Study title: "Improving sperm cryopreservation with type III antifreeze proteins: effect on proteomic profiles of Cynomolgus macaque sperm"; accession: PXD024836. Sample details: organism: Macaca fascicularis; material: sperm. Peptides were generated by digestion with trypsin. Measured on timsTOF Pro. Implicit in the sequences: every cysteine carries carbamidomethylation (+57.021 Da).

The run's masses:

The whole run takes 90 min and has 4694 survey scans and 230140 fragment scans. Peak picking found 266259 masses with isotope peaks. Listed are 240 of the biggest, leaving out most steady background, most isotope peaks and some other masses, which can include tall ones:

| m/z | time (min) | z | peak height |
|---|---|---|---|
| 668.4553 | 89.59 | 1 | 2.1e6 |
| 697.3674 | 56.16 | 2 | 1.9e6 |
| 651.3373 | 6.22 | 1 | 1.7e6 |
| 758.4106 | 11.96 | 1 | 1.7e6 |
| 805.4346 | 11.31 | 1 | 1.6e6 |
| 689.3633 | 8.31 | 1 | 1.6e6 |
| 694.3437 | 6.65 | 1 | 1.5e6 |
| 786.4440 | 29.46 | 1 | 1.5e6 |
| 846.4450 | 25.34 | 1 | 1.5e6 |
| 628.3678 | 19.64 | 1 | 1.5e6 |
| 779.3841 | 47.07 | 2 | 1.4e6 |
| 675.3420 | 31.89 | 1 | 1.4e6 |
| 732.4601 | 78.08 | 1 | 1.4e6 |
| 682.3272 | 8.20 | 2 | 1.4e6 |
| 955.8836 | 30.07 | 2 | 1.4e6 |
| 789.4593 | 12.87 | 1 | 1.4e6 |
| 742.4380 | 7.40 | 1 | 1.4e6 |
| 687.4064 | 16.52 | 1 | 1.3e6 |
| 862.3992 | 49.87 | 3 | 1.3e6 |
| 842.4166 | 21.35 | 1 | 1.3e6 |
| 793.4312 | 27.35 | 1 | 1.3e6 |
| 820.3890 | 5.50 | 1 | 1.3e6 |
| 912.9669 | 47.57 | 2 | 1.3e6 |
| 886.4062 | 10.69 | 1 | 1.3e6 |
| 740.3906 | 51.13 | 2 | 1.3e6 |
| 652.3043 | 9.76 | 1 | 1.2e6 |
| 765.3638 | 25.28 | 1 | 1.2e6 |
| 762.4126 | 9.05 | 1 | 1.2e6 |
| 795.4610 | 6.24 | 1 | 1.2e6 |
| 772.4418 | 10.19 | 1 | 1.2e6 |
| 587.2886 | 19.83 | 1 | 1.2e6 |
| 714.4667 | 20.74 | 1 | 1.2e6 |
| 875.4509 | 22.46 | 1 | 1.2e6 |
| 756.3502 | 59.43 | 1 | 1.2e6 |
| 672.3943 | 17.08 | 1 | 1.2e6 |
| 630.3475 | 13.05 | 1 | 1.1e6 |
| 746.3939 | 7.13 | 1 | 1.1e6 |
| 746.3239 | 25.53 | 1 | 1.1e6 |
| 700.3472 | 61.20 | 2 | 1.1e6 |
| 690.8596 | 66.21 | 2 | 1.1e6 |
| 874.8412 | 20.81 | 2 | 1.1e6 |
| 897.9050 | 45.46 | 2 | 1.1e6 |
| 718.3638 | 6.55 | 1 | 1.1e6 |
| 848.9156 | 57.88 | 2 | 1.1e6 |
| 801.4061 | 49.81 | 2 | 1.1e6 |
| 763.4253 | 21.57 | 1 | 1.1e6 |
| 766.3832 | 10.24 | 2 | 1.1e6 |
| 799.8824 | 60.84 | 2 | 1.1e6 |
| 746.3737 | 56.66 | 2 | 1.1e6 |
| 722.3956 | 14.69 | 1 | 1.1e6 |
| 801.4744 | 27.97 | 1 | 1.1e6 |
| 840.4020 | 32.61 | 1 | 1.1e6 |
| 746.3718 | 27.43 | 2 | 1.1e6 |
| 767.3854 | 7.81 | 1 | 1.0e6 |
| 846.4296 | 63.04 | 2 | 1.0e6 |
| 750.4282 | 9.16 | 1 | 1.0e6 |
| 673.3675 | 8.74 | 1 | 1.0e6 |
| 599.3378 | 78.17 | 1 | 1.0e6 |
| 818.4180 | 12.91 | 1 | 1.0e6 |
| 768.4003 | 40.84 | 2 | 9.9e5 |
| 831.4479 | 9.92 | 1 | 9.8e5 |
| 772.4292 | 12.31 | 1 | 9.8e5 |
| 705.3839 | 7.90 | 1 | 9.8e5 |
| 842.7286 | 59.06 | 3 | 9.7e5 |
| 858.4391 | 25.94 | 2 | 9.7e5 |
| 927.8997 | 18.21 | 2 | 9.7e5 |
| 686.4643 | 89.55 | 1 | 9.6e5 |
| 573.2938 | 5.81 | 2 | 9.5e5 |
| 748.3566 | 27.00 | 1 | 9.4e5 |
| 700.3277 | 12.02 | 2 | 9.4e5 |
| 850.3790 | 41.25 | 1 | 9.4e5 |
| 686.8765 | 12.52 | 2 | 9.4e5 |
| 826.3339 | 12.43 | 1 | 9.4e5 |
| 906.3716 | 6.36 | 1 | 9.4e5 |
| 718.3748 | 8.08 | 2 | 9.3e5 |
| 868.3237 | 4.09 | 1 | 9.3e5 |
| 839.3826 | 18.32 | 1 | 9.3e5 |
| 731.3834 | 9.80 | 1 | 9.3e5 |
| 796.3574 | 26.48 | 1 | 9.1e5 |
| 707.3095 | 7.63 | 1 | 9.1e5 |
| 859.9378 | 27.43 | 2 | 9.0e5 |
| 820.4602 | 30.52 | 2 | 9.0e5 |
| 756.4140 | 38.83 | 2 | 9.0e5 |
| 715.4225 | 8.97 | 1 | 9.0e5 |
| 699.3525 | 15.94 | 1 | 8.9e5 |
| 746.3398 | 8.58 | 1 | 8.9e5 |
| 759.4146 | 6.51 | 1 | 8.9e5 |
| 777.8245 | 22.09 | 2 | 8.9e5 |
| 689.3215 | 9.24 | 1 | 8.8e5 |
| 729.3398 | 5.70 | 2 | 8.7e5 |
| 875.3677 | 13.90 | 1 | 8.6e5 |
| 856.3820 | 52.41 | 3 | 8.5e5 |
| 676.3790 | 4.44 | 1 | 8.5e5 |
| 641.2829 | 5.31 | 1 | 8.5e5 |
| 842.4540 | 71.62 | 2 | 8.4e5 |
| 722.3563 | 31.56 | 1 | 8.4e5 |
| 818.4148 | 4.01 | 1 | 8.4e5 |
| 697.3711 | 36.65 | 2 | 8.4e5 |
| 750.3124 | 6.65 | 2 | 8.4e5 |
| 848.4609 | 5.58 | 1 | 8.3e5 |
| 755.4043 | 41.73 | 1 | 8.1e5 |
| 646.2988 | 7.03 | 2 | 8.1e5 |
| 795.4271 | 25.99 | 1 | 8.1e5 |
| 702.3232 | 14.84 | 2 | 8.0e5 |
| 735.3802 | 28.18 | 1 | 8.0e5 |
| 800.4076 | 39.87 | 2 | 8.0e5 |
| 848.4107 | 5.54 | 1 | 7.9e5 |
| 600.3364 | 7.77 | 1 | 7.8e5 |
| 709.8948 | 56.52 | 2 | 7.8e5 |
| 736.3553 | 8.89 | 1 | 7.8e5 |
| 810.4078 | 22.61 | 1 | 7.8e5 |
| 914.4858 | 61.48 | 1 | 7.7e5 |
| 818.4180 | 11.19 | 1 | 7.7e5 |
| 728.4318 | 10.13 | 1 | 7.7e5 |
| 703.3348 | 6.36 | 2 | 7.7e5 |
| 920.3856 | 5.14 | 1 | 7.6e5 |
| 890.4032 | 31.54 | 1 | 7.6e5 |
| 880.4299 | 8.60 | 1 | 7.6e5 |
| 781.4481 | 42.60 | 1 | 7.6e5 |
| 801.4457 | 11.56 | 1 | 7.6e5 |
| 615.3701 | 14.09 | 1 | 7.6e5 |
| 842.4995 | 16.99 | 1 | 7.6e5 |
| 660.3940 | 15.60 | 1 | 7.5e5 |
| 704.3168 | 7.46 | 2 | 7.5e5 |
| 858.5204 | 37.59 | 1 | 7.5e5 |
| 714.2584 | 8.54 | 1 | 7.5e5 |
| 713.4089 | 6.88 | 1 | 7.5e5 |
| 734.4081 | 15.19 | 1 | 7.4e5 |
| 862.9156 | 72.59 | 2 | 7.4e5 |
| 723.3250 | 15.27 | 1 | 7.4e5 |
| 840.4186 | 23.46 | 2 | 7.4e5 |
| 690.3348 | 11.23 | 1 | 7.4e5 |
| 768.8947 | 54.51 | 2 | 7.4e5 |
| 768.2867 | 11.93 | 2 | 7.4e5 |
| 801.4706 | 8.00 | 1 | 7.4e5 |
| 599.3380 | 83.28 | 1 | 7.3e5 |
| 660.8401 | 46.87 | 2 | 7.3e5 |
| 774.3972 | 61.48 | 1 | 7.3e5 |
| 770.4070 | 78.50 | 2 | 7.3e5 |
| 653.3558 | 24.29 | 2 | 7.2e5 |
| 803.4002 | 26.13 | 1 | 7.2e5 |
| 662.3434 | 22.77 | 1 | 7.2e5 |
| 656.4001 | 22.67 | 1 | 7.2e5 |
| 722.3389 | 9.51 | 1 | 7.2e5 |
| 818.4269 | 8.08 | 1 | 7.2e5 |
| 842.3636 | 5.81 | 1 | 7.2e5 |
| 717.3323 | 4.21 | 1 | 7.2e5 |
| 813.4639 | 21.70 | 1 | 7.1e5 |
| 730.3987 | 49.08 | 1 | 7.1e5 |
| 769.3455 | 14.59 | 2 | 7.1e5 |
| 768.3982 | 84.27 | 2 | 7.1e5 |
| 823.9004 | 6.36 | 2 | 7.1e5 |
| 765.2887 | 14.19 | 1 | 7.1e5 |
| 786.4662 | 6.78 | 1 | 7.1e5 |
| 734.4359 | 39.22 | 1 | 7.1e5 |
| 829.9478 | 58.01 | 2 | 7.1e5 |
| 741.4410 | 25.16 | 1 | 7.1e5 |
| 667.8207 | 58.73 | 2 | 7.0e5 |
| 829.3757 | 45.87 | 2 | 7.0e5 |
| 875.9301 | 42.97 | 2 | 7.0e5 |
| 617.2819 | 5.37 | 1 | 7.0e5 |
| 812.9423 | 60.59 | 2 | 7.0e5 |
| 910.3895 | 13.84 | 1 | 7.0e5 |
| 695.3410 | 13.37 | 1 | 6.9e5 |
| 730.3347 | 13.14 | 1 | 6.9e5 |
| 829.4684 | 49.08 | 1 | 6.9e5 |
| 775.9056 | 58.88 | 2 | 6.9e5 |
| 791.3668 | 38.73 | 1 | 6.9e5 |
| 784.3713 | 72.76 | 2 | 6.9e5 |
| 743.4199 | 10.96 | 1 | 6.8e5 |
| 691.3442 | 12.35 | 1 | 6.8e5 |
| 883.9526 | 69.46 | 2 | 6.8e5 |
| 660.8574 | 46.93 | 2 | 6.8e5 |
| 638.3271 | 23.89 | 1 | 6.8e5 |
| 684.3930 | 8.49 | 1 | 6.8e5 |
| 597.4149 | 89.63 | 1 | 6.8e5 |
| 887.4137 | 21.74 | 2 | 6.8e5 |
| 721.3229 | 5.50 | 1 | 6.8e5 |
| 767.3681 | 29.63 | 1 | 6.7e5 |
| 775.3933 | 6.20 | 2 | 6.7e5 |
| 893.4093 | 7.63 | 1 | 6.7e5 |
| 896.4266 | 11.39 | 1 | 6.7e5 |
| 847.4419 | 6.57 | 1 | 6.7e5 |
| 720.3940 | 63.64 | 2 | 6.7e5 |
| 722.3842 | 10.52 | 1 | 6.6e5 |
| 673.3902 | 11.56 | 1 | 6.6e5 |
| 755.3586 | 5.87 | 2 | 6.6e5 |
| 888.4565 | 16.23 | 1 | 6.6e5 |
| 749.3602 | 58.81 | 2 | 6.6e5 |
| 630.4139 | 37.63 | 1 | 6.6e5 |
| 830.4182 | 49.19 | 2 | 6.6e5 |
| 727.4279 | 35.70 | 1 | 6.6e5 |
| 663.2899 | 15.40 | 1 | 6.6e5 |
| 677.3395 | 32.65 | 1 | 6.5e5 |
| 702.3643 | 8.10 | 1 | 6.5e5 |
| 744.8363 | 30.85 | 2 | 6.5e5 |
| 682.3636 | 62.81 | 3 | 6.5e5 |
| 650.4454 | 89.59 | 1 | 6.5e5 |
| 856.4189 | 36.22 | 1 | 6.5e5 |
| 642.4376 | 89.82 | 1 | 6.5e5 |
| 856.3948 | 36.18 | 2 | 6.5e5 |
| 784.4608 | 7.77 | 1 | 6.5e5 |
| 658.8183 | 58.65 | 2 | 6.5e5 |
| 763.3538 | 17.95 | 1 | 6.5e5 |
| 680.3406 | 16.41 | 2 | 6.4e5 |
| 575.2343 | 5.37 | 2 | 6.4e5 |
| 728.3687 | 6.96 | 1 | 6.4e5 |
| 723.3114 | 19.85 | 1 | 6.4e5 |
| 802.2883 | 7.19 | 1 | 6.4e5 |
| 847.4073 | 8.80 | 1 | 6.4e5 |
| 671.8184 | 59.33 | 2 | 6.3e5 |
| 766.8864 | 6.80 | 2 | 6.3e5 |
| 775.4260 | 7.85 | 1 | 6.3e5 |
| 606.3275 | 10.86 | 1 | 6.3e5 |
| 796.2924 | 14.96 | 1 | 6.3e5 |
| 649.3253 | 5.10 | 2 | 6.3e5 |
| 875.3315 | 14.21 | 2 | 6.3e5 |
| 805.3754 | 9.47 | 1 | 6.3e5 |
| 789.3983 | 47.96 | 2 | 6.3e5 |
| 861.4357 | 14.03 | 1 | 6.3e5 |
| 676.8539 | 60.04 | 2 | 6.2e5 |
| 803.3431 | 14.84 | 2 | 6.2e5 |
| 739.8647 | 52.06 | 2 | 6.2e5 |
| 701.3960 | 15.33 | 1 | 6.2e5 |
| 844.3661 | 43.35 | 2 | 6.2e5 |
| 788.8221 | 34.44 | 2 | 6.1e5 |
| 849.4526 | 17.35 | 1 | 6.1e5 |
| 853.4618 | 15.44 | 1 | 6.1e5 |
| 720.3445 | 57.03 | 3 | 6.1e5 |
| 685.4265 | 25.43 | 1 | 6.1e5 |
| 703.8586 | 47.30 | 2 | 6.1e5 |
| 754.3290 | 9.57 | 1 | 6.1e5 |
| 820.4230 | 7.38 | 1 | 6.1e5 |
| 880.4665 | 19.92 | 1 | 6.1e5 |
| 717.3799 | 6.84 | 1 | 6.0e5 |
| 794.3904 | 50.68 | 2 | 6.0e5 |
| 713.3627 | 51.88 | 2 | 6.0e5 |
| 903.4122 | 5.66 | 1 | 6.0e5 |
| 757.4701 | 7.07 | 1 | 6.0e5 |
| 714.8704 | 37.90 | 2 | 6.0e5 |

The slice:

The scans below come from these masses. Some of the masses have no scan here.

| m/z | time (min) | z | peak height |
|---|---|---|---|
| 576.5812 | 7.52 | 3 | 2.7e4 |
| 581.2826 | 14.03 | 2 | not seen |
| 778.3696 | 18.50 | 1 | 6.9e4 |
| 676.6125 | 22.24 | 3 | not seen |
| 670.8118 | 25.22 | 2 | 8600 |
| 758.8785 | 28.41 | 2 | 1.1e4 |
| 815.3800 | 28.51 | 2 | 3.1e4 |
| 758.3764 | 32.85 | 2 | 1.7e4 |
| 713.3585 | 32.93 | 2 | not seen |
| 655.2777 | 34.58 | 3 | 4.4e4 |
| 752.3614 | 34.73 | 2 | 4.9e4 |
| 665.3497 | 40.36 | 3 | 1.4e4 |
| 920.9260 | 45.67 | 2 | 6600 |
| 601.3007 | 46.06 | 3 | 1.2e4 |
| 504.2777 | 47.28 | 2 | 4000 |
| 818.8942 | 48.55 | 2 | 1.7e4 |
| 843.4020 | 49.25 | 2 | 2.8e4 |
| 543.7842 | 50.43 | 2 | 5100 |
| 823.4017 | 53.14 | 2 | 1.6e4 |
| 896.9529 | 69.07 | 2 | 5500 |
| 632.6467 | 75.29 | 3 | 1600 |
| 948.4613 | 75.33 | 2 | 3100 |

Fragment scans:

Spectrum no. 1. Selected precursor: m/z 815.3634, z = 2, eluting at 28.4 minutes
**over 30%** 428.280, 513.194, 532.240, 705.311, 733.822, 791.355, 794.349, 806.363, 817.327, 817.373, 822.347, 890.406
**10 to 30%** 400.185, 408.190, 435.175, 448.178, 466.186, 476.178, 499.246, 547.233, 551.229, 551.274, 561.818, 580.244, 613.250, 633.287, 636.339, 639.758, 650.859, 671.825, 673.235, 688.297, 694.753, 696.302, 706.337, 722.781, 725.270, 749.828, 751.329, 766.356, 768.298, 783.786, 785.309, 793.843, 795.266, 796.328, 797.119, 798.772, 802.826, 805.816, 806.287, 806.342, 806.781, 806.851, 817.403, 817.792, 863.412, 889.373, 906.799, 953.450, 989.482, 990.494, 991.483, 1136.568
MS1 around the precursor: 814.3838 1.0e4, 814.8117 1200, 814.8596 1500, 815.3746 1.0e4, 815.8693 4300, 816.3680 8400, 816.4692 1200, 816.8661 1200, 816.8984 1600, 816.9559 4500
What each peak is: y4+ 532.24, y5+ 633.29, y7+ 791.36, y9+ 989.48, y3-H2O+ 400.19, prec-H2O++ 806.36, prec-NH3++ 806.85, y9+ 13C 990.49
Assignment: QDSYFVVSATNENR 0.80

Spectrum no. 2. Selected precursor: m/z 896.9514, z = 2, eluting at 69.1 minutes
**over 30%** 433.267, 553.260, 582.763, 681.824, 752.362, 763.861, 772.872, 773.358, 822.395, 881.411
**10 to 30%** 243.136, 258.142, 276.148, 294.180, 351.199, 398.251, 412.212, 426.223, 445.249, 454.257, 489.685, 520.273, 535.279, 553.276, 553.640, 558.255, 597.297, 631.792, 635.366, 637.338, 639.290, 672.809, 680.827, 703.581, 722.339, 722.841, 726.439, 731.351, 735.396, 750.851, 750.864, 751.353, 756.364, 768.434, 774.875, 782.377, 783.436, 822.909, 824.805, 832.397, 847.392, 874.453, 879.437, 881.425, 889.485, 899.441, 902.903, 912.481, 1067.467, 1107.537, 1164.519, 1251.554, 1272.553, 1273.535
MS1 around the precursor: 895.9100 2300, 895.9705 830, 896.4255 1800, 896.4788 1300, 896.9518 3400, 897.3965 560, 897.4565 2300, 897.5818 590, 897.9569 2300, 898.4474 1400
What each peak is: y4+ 433.27, y7+ 726.44, y9+ 912.48, b5+ 639.29, b6+ 752.36, b7+ 881.43, b9+ 1067.47, b10+ 1164.52, b10++ 582.76, b12++ 680.83, b13++ 731.35, b13-H2O++ 722.34, b14-H2O++ 772.87, b15-H2O++ 822.40, int. PPV 294.18, int. GPPV 351.20, b13-H2O++ 13C 722.84
Assignment: CDLHLLEEGPPVTTVL 0.60

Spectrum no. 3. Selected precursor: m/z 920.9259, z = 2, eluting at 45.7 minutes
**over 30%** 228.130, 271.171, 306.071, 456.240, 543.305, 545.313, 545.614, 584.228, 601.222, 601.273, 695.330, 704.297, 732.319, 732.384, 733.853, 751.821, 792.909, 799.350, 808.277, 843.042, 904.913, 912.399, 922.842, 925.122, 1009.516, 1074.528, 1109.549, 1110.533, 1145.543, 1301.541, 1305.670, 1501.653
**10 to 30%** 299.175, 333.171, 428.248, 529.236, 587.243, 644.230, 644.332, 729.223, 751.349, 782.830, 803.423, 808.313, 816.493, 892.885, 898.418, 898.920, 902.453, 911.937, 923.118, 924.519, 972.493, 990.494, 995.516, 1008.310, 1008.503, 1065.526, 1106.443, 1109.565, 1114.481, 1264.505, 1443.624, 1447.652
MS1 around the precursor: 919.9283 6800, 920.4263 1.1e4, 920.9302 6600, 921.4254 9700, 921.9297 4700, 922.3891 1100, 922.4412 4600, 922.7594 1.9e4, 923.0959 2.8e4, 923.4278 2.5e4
What each peak is: y6+ 732.32, y10+ 1106.44, y13+ 1443.62, b3+ 299.18, b10+ 1008.50, b11+ 1109.57, b13+ 1305.67, b10-H2O+ 990.49, b13-H2O++ 644.33, a3+ 271.17, prec-H2O++ 911.94
Assignment: NALVSHLDGTTPVCEDI 0.65

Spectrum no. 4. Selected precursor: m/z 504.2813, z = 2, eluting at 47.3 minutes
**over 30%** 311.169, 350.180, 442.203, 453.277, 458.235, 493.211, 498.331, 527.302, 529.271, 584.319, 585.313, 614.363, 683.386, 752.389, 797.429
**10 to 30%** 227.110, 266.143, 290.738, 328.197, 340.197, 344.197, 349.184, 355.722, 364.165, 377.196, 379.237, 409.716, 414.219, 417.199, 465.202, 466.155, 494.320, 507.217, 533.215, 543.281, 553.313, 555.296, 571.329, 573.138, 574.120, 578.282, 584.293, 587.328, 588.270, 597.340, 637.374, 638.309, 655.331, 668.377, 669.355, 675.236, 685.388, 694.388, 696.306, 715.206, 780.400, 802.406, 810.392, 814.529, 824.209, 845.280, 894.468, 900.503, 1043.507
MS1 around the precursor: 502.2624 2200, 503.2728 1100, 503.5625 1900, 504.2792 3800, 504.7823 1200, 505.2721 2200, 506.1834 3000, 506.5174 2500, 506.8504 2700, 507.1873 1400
What each peak is: y2+ 227.11, y3+ 340.20, y4+ 453.28, y5+ 584.32, y6+ 683.39, y7+ 797.43, b5+ 555.30, b6+ 668.38, y7-NH3+ 780.40, a5+ 527.30, int. PNV 311.17, int. VML 344.20
Assignment: IPNVMLLAH 0.99

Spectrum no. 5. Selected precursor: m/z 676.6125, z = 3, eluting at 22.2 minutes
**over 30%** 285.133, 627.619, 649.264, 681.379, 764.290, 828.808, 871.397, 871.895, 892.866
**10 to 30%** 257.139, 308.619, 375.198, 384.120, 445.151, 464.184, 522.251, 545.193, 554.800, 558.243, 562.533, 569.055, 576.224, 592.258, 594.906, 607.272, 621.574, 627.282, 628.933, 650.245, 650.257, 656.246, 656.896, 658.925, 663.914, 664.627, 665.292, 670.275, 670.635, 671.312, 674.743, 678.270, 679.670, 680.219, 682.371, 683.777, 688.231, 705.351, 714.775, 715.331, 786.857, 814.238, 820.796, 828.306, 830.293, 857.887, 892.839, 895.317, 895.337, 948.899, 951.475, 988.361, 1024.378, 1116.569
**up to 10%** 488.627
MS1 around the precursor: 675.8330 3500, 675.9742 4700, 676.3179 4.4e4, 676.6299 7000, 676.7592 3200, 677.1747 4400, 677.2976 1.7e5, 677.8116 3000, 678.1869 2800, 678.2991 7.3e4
What each peak is: y3+ 464.18, y4+ 592.26, y5+ 649.26, y6+ 764.29, y7+ 895.34, y8+ 1024.38, y13++ 828.31, y15++ 948.90, b6+ 681.38, b9-H2O++ 558.24
Assignment: MLKPPNYCEMDGQCER 0.99

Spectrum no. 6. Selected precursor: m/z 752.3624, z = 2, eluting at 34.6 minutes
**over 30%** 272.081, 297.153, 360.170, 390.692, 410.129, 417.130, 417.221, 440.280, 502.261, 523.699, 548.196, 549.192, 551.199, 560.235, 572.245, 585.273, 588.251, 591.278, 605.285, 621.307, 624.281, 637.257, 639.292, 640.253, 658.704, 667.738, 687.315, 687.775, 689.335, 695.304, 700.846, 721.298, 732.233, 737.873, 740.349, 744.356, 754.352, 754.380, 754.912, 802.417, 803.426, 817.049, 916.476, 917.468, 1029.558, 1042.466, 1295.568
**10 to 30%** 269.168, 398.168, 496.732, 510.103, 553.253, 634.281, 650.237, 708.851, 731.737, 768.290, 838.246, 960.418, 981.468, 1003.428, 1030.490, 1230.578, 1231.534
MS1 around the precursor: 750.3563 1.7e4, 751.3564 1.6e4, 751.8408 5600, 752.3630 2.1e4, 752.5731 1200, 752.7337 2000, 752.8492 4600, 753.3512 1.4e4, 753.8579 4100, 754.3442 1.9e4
What each peak is: y6+ 689.34, y7+ 802.42, y8+ 916.48, y9+ 1029.56, y13++ 708.85, b6+ 588.25
Assignment: SSEGNLNLGNLEEK 0.80

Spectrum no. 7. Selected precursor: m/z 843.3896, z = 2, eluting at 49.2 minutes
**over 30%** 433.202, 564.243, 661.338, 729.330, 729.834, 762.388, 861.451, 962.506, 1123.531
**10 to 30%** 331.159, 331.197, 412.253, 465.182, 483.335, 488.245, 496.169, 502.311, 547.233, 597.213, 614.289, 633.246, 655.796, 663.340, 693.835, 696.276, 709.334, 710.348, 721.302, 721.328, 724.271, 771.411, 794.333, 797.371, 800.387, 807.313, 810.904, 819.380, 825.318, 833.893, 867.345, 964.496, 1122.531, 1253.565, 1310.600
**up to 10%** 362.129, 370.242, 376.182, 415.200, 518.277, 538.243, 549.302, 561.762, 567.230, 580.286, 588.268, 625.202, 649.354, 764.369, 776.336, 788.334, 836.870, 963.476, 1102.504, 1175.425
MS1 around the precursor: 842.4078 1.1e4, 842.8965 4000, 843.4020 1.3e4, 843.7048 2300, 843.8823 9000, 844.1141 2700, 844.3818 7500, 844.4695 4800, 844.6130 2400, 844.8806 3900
What each peak is: y6+ 661.34, y7+ 762.39, y8+ 861.45, y9+ 962.51, y10+ 1122.53, y10++ 561.76, y11+ 1253.57, y12++ 655.80, y13++ 729.33, b3+ 376.18, b4+ 433.20, b5+ 564.24, b6+ 724.27, b7+ 825.32, b7-H2O+ 807.31, a6+ 696.28, y13++ 13C 729.83
Assignment: VEFGMCTVTCGIGVR 0.99

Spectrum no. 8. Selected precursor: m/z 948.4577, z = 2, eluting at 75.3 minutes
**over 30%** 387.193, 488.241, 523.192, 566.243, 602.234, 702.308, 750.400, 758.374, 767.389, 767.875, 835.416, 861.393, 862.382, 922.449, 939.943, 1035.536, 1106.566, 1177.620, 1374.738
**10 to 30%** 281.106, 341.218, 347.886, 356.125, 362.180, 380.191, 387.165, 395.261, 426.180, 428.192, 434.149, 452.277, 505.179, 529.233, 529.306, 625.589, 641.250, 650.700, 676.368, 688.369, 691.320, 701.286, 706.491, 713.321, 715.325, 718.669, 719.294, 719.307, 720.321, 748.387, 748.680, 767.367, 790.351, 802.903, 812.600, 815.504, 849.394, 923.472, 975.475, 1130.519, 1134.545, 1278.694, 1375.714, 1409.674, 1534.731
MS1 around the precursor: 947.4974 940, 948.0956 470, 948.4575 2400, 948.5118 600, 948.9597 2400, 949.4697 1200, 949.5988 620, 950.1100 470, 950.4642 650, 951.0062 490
What each peak is: y3+ 387.19, y4+ 488.24, y6+ 748.39, y7+ 835.42, y8+ 922.45, y9+ 1035.54, y10+ 1106.57, y11+ 1177.62, y14++ 767.39, b5+ 523.19, b7+ 719.31, b8+ 790.35, b9+ 861.39, y14-H2O++ 758.37, b5-H2O+ 505.18, b6-H2O+ 602.23, b7-H2O+ 701.29, b12-H2O+ 1130.52, prec-NH3++ 939.94, int. CPVA 428.19
Assignment: FGASCPVAALSSFLTPDR 0.99

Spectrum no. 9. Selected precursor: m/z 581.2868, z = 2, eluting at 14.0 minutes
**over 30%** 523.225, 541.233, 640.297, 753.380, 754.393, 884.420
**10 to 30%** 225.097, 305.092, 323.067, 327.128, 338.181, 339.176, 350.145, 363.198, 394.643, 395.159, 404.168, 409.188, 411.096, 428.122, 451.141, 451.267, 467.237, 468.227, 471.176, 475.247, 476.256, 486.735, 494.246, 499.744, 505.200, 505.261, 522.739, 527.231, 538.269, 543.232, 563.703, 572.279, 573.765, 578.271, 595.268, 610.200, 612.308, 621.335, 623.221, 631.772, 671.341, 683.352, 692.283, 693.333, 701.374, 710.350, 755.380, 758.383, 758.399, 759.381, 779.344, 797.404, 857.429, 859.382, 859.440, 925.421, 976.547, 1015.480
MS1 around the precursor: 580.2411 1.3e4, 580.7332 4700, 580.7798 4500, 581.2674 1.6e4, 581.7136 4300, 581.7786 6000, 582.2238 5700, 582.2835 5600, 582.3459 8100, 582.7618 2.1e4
What each peak is: y3+ 409.19, y5+ 621.34, y6+ 758.40, y7+ 859.44, y8++ 494.25, b4+ 404.17, b5+ 541.23, b6+ 640.30, b7+ 753.38, b8+ 884.42, b5-H2O+ 523.23, prec-H2O++ 572.28, int. THV 338.18
Assignment: SSQTHVLMMK 0.99

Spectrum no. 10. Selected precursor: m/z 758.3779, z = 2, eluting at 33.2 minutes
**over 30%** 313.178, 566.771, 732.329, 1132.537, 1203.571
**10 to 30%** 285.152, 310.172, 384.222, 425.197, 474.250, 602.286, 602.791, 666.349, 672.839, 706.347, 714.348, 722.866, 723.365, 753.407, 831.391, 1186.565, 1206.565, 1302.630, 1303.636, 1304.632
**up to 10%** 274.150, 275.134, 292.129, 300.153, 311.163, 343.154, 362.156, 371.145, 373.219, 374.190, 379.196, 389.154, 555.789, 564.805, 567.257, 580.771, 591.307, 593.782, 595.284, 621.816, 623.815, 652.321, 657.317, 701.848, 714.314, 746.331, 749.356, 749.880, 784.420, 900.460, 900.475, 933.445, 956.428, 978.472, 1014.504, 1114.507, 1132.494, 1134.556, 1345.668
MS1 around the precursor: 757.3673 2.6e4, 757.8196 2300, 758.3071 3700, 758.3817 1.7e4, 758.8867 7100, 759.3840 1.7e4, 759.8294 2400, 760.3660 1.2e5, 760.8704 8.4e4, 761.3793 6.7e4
What each peak is: y3+ 379.20, y5+ 595.28, y6+ 732.33, y7+ 831.39, y8+ 978.47, y10+ 1132.54, y10++ 566.77, y11+ 1203.57, y11++ 602.29, y12+ 1302.63, b3+ 313.18, b4+ 384.22, b8+ 784.42, y6-H2O+ 714.31, y10-H2O+ 1114.51, y11-NH3+ 1186.57, y11-NH3++ 593.78, prec-NH3++ 749.88, y11++ 13C 602.79, y12+ 13C 1303.64, y12+ 13C2 1304.63
Assignment: NVVAPGFVHTDMTK 0.99

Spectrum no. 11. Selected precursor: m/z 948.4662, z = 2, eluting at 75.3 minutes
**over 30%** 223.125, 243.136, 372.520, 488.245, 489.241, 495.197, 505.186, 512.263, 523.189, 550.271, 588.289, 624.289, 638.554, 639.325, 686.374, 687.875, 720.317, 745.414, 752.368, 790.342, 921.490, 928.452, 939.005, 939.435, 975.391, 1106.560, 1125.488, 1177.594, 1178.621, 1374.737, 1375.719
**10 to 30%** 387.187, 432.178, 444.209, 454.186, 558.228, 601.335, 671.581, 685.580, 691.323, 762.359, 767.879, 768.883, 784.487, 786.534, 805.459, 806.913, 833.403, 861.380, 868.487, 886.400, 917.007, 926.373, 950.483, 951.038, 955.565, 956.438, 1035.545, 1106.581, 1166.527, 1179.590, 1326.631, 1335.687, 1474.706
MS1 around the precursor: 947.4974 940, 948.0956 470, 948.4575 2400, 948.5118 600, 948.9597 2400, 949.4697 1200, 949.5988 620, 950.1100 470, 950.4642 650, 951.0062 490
What each peak is: y4+ 488.25, y5+ 601.34, y9+ 1035.55, y10+ 1106.58, b5+ 523.19, b8+ 790.34, b9+ 861.38, b5-H2O+ 505.19, a5+ 495.20, a8+ 762.36
Assignment: FGASCPVAALSSFLTPDR 0.40

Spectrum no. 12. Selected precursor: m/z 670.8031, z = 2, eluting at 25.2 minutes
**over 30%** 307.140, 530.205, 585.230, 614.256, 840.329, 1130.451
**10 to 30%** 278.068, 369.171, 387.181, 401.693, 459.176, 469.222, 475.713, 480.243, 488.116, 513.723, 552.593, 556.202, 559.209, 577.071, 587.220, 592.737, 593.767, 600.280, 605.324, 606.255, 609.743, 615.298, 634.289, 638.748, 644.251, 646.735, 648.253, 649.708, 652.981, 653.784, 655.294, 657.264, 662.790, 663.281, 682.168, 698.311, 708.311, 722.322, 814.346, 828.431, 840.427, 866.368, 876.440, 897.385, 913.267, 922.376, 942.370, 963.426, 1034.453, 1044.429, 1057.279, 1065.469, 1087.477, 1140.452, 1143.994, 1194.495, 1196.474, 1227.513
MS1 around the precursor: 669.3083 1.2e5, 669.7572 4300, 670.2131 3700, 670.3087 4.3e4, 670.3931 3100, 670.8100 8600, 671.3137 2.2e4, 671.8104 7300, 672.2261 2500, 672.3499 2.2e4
What each peak is: y2+ 307.14, y4+ 585.23, y5+ 698.31, y7+ 942.37, y9+ 1130.45, y10+ 1227.51, y10++ 614.26, b9+ 1034.45, b10+ 1194.50, int. PSTED 530.21
Assignment: LPSTEDIYDCK 0.99

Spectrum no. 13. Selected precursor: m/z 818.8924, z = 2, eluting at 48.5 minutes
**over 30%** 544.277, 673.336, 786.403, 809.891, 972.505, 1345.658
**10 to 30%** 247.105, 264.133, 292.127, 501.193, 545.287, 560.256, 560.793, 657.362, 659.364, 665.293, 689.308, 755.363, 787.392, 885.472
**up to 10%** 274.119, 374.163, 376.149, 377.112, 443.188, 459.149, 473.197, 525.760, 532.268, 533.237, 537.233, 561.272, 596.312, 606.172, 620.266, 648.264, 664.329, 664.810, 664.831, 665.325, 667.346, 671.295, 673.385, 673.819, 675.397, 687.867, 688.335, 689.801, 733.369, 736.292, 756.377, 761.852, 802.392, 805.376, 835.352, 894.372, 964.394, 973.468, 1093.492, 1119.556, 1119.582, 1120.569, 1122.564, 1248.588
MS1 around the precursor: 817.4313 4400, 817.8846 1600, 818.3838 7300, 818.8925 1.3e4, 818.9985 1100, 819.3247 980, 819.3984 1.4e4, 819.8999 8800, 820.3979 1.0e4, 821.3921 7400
What each peak is: y5+ 544.28, y6+ 657.36, y7+ 786.40, y8+ 885.47, y9+ 972.51, y10+ 1119.58, y12+ 1345.66, y12++ 673.34, b2+ 292.13, b5+ 665.29, y12-H2O++ 664.33, y12-NH3++ 664.83, b2-H2O+ 274.12, b4-NH3+ 501.19, b5-NH3+ 648.26, a2+ 264.13, prec-H2O++ 809.89, int. YPEF 537.23, int. PEFSVE 689.31
Assignment: QYPEFSVELPNTGR 0.99

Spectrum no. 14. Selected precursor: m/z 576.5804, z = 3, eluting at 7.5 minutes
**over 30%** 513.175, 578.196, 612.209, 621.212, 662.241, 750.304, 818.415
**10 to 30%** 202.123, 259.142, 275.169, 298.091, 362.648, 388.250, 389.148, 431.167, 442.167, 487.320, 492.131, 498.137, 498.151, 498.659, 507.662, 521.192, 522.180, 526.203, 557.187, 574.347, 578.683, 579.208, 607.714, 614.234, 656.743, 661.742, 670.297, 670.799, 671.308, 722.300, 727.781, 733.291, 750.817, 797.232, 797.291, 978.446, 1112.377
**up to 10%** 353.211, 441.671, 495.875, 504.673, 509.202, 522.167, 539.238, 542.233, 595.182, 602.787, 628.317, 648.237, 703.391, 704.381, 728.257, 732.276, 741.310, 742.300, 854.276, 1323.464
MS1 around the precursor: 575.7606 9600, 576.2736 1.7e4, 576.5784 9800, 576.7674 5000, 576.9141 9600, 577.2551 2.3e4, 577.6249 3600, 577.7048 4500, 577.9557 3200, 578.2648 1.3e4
What each peak is: y2+ 275.17, y3+ 388.25, y4+ 487.32, y5+ 574.35, y6+ 703.39, y7+ 818.42, y8+ 978.45, y11++ 670.30, b3+ 389.15, b4+ 526.20, b8++ 513.18, b10++ 621.21, y12-H2O++ 741.31, b6-H2O+ 732.28, b10-H2O++ 612.21, b11-H2O++ 661.74, int. CH 298.09, int. CDES 492.13, int. CHSH 522.18, b11-H2O++ 13C 662.24, y11++ 13C 670.80
Assignment: DLCHSHCDESVIQK 0.99

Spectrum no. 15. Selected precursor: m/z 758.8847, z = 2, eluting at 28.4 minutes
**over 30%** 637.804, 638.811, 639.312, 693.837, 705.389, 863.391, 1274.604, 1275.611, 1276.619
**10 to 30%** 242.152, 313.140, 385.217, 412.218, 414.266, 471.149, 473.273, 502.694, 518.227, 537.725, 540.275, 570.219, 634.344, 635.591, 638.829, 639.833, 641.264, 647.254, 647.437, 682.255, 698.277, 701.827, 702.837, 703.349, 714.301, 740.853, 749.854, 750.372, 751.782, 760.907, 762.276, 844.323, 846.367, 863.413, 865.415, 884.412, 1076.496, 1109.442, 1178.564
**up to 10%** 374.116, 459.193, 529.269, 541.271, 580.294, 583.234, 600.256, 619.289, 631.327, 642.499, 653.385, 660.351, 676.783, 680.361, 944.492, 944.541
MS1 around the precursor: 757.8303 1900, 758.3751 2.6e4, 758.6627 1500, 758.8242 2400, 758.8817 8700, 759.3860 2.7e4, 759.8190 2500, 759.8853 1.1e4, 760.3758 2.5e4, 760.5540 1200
What each peak is: none made
Assignment: no reliable match

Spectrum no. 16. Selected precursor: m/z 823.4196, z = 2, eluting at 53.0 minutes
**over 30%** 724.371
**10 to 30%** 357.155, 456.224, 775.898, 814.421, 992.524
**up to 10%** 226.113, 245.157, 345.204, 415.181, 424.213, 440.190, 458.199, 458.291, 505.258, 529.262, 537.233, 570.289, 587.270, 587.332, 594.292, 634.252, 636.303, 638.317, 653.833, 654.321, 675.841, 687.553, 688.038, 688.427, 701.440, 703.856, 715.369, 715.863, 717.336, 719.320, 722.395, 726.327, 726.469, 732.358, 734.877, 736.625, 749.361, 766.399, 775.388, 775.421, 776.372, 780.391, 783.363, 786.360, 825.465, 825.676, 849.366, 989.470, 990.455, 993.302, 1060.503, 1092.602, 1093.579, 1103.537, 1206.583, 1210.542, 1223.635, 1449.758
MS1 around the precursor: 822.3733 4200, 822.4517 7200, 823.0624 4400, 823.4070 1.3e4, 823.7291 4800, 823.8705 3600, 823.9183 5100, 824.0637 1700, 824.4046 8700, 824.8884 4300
What each peak is: y3+ 345.20, y4+ 458.29, y5+ 587.33, y8+ 992.52, y11++ 675.84, y12++ 724.37, b4+ 424.21, b6+ 654.32, b7+ 783.36, y12-H2O++ 715.37, y12-NH3++ 715.86, b6-H2O+ 636.30, prec-H2O++ 814.42, int. PQM 357.16, int. PQMV 456.22, int. TPQM 458.20, int. VEYI 505.26
Assignment: PTPQMVEYIELTPK 0.99

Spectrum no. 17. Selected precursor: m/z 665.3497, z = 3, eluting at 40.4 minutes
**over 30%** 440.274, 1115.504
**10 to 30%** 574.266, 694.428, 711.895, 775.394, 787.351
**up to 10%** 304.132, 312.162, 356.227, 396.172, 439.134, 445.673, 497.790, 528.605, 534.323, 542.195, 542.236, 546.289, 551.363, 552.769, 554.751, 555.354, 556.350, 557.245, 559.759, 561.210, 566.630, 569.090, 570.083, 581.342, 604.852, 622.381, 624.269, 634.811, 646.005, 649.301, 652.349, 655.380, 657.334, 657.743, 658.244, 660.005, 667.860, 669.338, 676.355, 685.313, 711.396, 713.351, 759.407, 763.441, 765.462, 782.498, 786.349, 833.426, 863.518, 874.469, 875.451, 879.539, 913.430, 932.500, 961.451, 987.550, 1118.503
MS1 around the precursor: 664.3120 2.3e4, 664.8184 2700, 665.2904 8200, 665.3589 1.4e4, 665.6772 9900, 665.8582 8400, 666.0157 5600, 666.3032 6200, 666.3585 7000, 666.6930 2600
What each peak is: y6++ 356.23, y7+ 782.50, y8+ 879.54, y8++ 440.27, y9++ 497.79, y11++ 604.85, b3+ 304.13, b5+ 574.27, b7+ 786.35, b10+ 1115.50, b15++ 833.43, y3-NH3+ 312.16, y5-NH3+ 581.34, y6-NH3+ 694.43, y7-NH3+ 765.46, b5-NH3+ 557.25, int. PALLR 551.36
Assignment: MATNRPDTLDPALLRPGR 0.90

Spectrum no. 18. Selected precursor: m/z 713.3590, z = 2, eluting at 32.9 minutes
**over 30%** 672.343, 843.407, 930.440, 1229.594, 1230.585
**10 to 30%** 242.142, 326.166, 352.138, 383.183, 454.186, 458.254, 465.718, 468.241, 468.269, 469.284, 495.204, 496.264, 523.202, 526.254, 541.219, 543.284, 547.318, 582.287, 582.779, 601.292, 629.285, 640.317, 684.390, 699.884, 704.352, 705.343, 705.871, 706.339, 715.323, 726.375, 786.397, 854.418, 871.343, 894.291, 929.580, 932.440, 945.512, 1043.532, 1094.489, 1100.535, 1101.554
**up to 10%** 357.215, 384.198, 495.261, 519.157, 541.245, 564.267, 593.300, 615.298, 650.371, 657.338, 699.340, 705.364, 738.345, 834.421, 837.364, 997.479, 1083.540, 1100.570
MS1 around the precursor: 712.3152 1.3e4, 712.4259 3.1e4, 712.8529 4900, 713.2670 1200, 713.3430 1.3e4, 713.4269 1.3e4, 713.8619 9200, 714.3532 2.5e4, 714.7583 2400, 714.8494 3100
What each peak is: y6+ 672.34, y7+ 786.40, y8+ 843.41, y9+ 930.44, y9++ 465.72, y10+ 1043.53, y11+ 1100.57, y12+ 1229.59, y12++ 615.30, b3+ 326.17, b4+ 383.18, b5+ 496.26, b7+ 640.32, y11-NH3+ 1083.54, prec-H2O++ 704.35
Assignment: PVEGLSGNPADLEK 0.99

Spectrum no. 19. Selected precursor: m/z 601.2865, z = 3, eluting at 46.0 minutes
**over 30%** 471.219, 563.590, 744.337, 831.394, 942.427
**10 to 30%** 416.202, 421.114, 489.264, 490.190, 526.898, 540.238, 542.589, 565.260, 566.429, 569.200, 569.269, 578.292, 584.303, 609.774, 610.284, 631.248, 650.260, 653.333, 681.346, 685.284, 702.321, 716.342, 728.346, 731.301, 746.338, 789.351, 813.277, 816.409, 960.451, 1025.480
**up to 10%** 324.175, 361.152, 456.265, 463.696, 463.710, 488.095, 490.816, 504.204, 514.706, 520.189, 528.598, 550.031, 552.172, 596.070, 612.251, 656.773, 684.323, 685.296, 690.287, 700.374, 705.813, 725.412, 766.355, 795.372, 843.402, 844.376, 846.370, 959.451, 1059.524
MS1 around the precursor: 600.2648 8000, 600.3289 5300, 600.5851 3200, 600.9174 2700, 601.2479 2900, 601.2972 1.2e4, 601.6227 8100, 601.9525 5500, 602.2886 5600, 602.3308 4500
What each peak is: y4+ 489.26, y7+ 831.39, y7++ 416.20, y8+ 959.45, y10++ 609.77, y14+++ 563.59, b5+ 584.30, b6+ 744.34, b7+ 843.40, y8-NH3+ 942.43, y8-H2O++ 471.22, y12-NH3++ 731.30, a6+ 716.34, int. MEC 421.11, int. PLMEC 631.25
Assignment: LPLMECVQMT(-18.01)QDVQK 0.35

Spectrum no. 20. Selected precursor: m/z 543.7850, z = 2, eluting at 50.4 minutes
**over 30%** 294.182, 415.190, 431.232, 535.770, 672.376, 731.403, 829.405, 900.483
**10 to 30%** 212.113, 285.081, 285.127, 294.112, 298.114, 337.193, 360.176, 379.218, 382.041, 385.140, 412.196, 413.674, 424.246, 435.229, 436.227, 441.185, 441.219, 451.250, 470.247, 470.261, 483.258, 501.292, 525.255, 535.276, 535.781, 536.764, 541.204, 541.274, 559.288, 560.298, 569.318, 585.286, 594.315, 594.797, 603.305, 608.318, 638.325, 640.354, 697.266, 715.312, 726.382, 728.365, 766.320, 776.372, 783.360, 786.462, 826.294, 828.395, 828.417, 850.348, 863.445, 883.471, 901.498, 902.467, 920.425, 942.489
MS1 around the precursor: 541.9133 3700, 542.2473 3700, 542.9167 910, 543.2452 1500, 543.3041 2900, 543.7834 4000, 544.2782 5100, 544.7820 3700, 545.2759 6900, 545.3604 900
What each peak is: y2+ 294.18, y3+ 431.23, y4+ 559.29, y5+ 672.38, y7+ 900.48, b3+ 415.19, y7-NH3+ 883.47, b5-H2O+ 638.33, b6-NH3+ 776.37, prec-NH3++ 535.28
Assignment: WDLLQHFK 0.98

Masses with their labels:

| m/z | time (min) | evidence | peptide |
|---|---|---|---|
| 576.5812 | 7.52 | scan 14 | DLCHSHCDESVIQK |
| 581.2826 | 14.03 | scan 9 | SSQTHVLMMK |
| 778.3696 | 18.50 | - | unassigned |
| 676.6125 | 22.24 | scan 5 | MLKPPNYCEMDGQCER |
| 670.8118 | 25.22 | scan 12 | LPSTEDIYDCK |
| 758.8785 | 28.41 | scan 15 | unassigned |
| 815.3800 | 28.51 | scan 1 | QDSYFVVSATNENR (uncertain) |
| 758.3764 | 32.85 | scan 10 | NVVAPGFVHTDMTK |
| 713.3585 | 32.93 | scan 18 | PVEGLSGNPADLEK |
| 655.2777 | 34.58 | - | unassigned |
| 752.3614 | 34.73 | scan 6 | SSEGNLNLGNLEEK (uncertain) |
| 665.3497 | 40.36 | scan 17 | MATNRPDTLDPALLRPGR |
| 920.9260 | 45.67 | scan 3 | NALVSHLDGTTPVCEDI (uncertain) |
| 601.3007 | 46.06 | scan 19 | LPLMECVQMT(-18.01)QDVQK (only a guess) |
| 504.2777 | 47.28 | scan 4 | IPNVMLLAH |
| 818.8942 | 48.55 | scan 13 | QYPEFSVELPNTGR |
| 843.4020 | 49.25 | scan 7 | VEFGMCTVTCGIGVR |
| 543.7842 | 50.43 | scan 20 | WDLLQHFK |
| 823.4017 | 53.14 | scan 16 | PTPQMVEYIELTPK |
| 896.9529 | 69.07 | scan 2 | CDLHLLEEGPPVTTVL (uncertain) |
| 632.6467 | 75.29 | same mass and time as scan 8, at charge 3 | FGASCPVAALSSFLTPDR |
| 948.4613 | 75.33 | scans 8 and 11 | FGASCPVAALSSFLTPDR |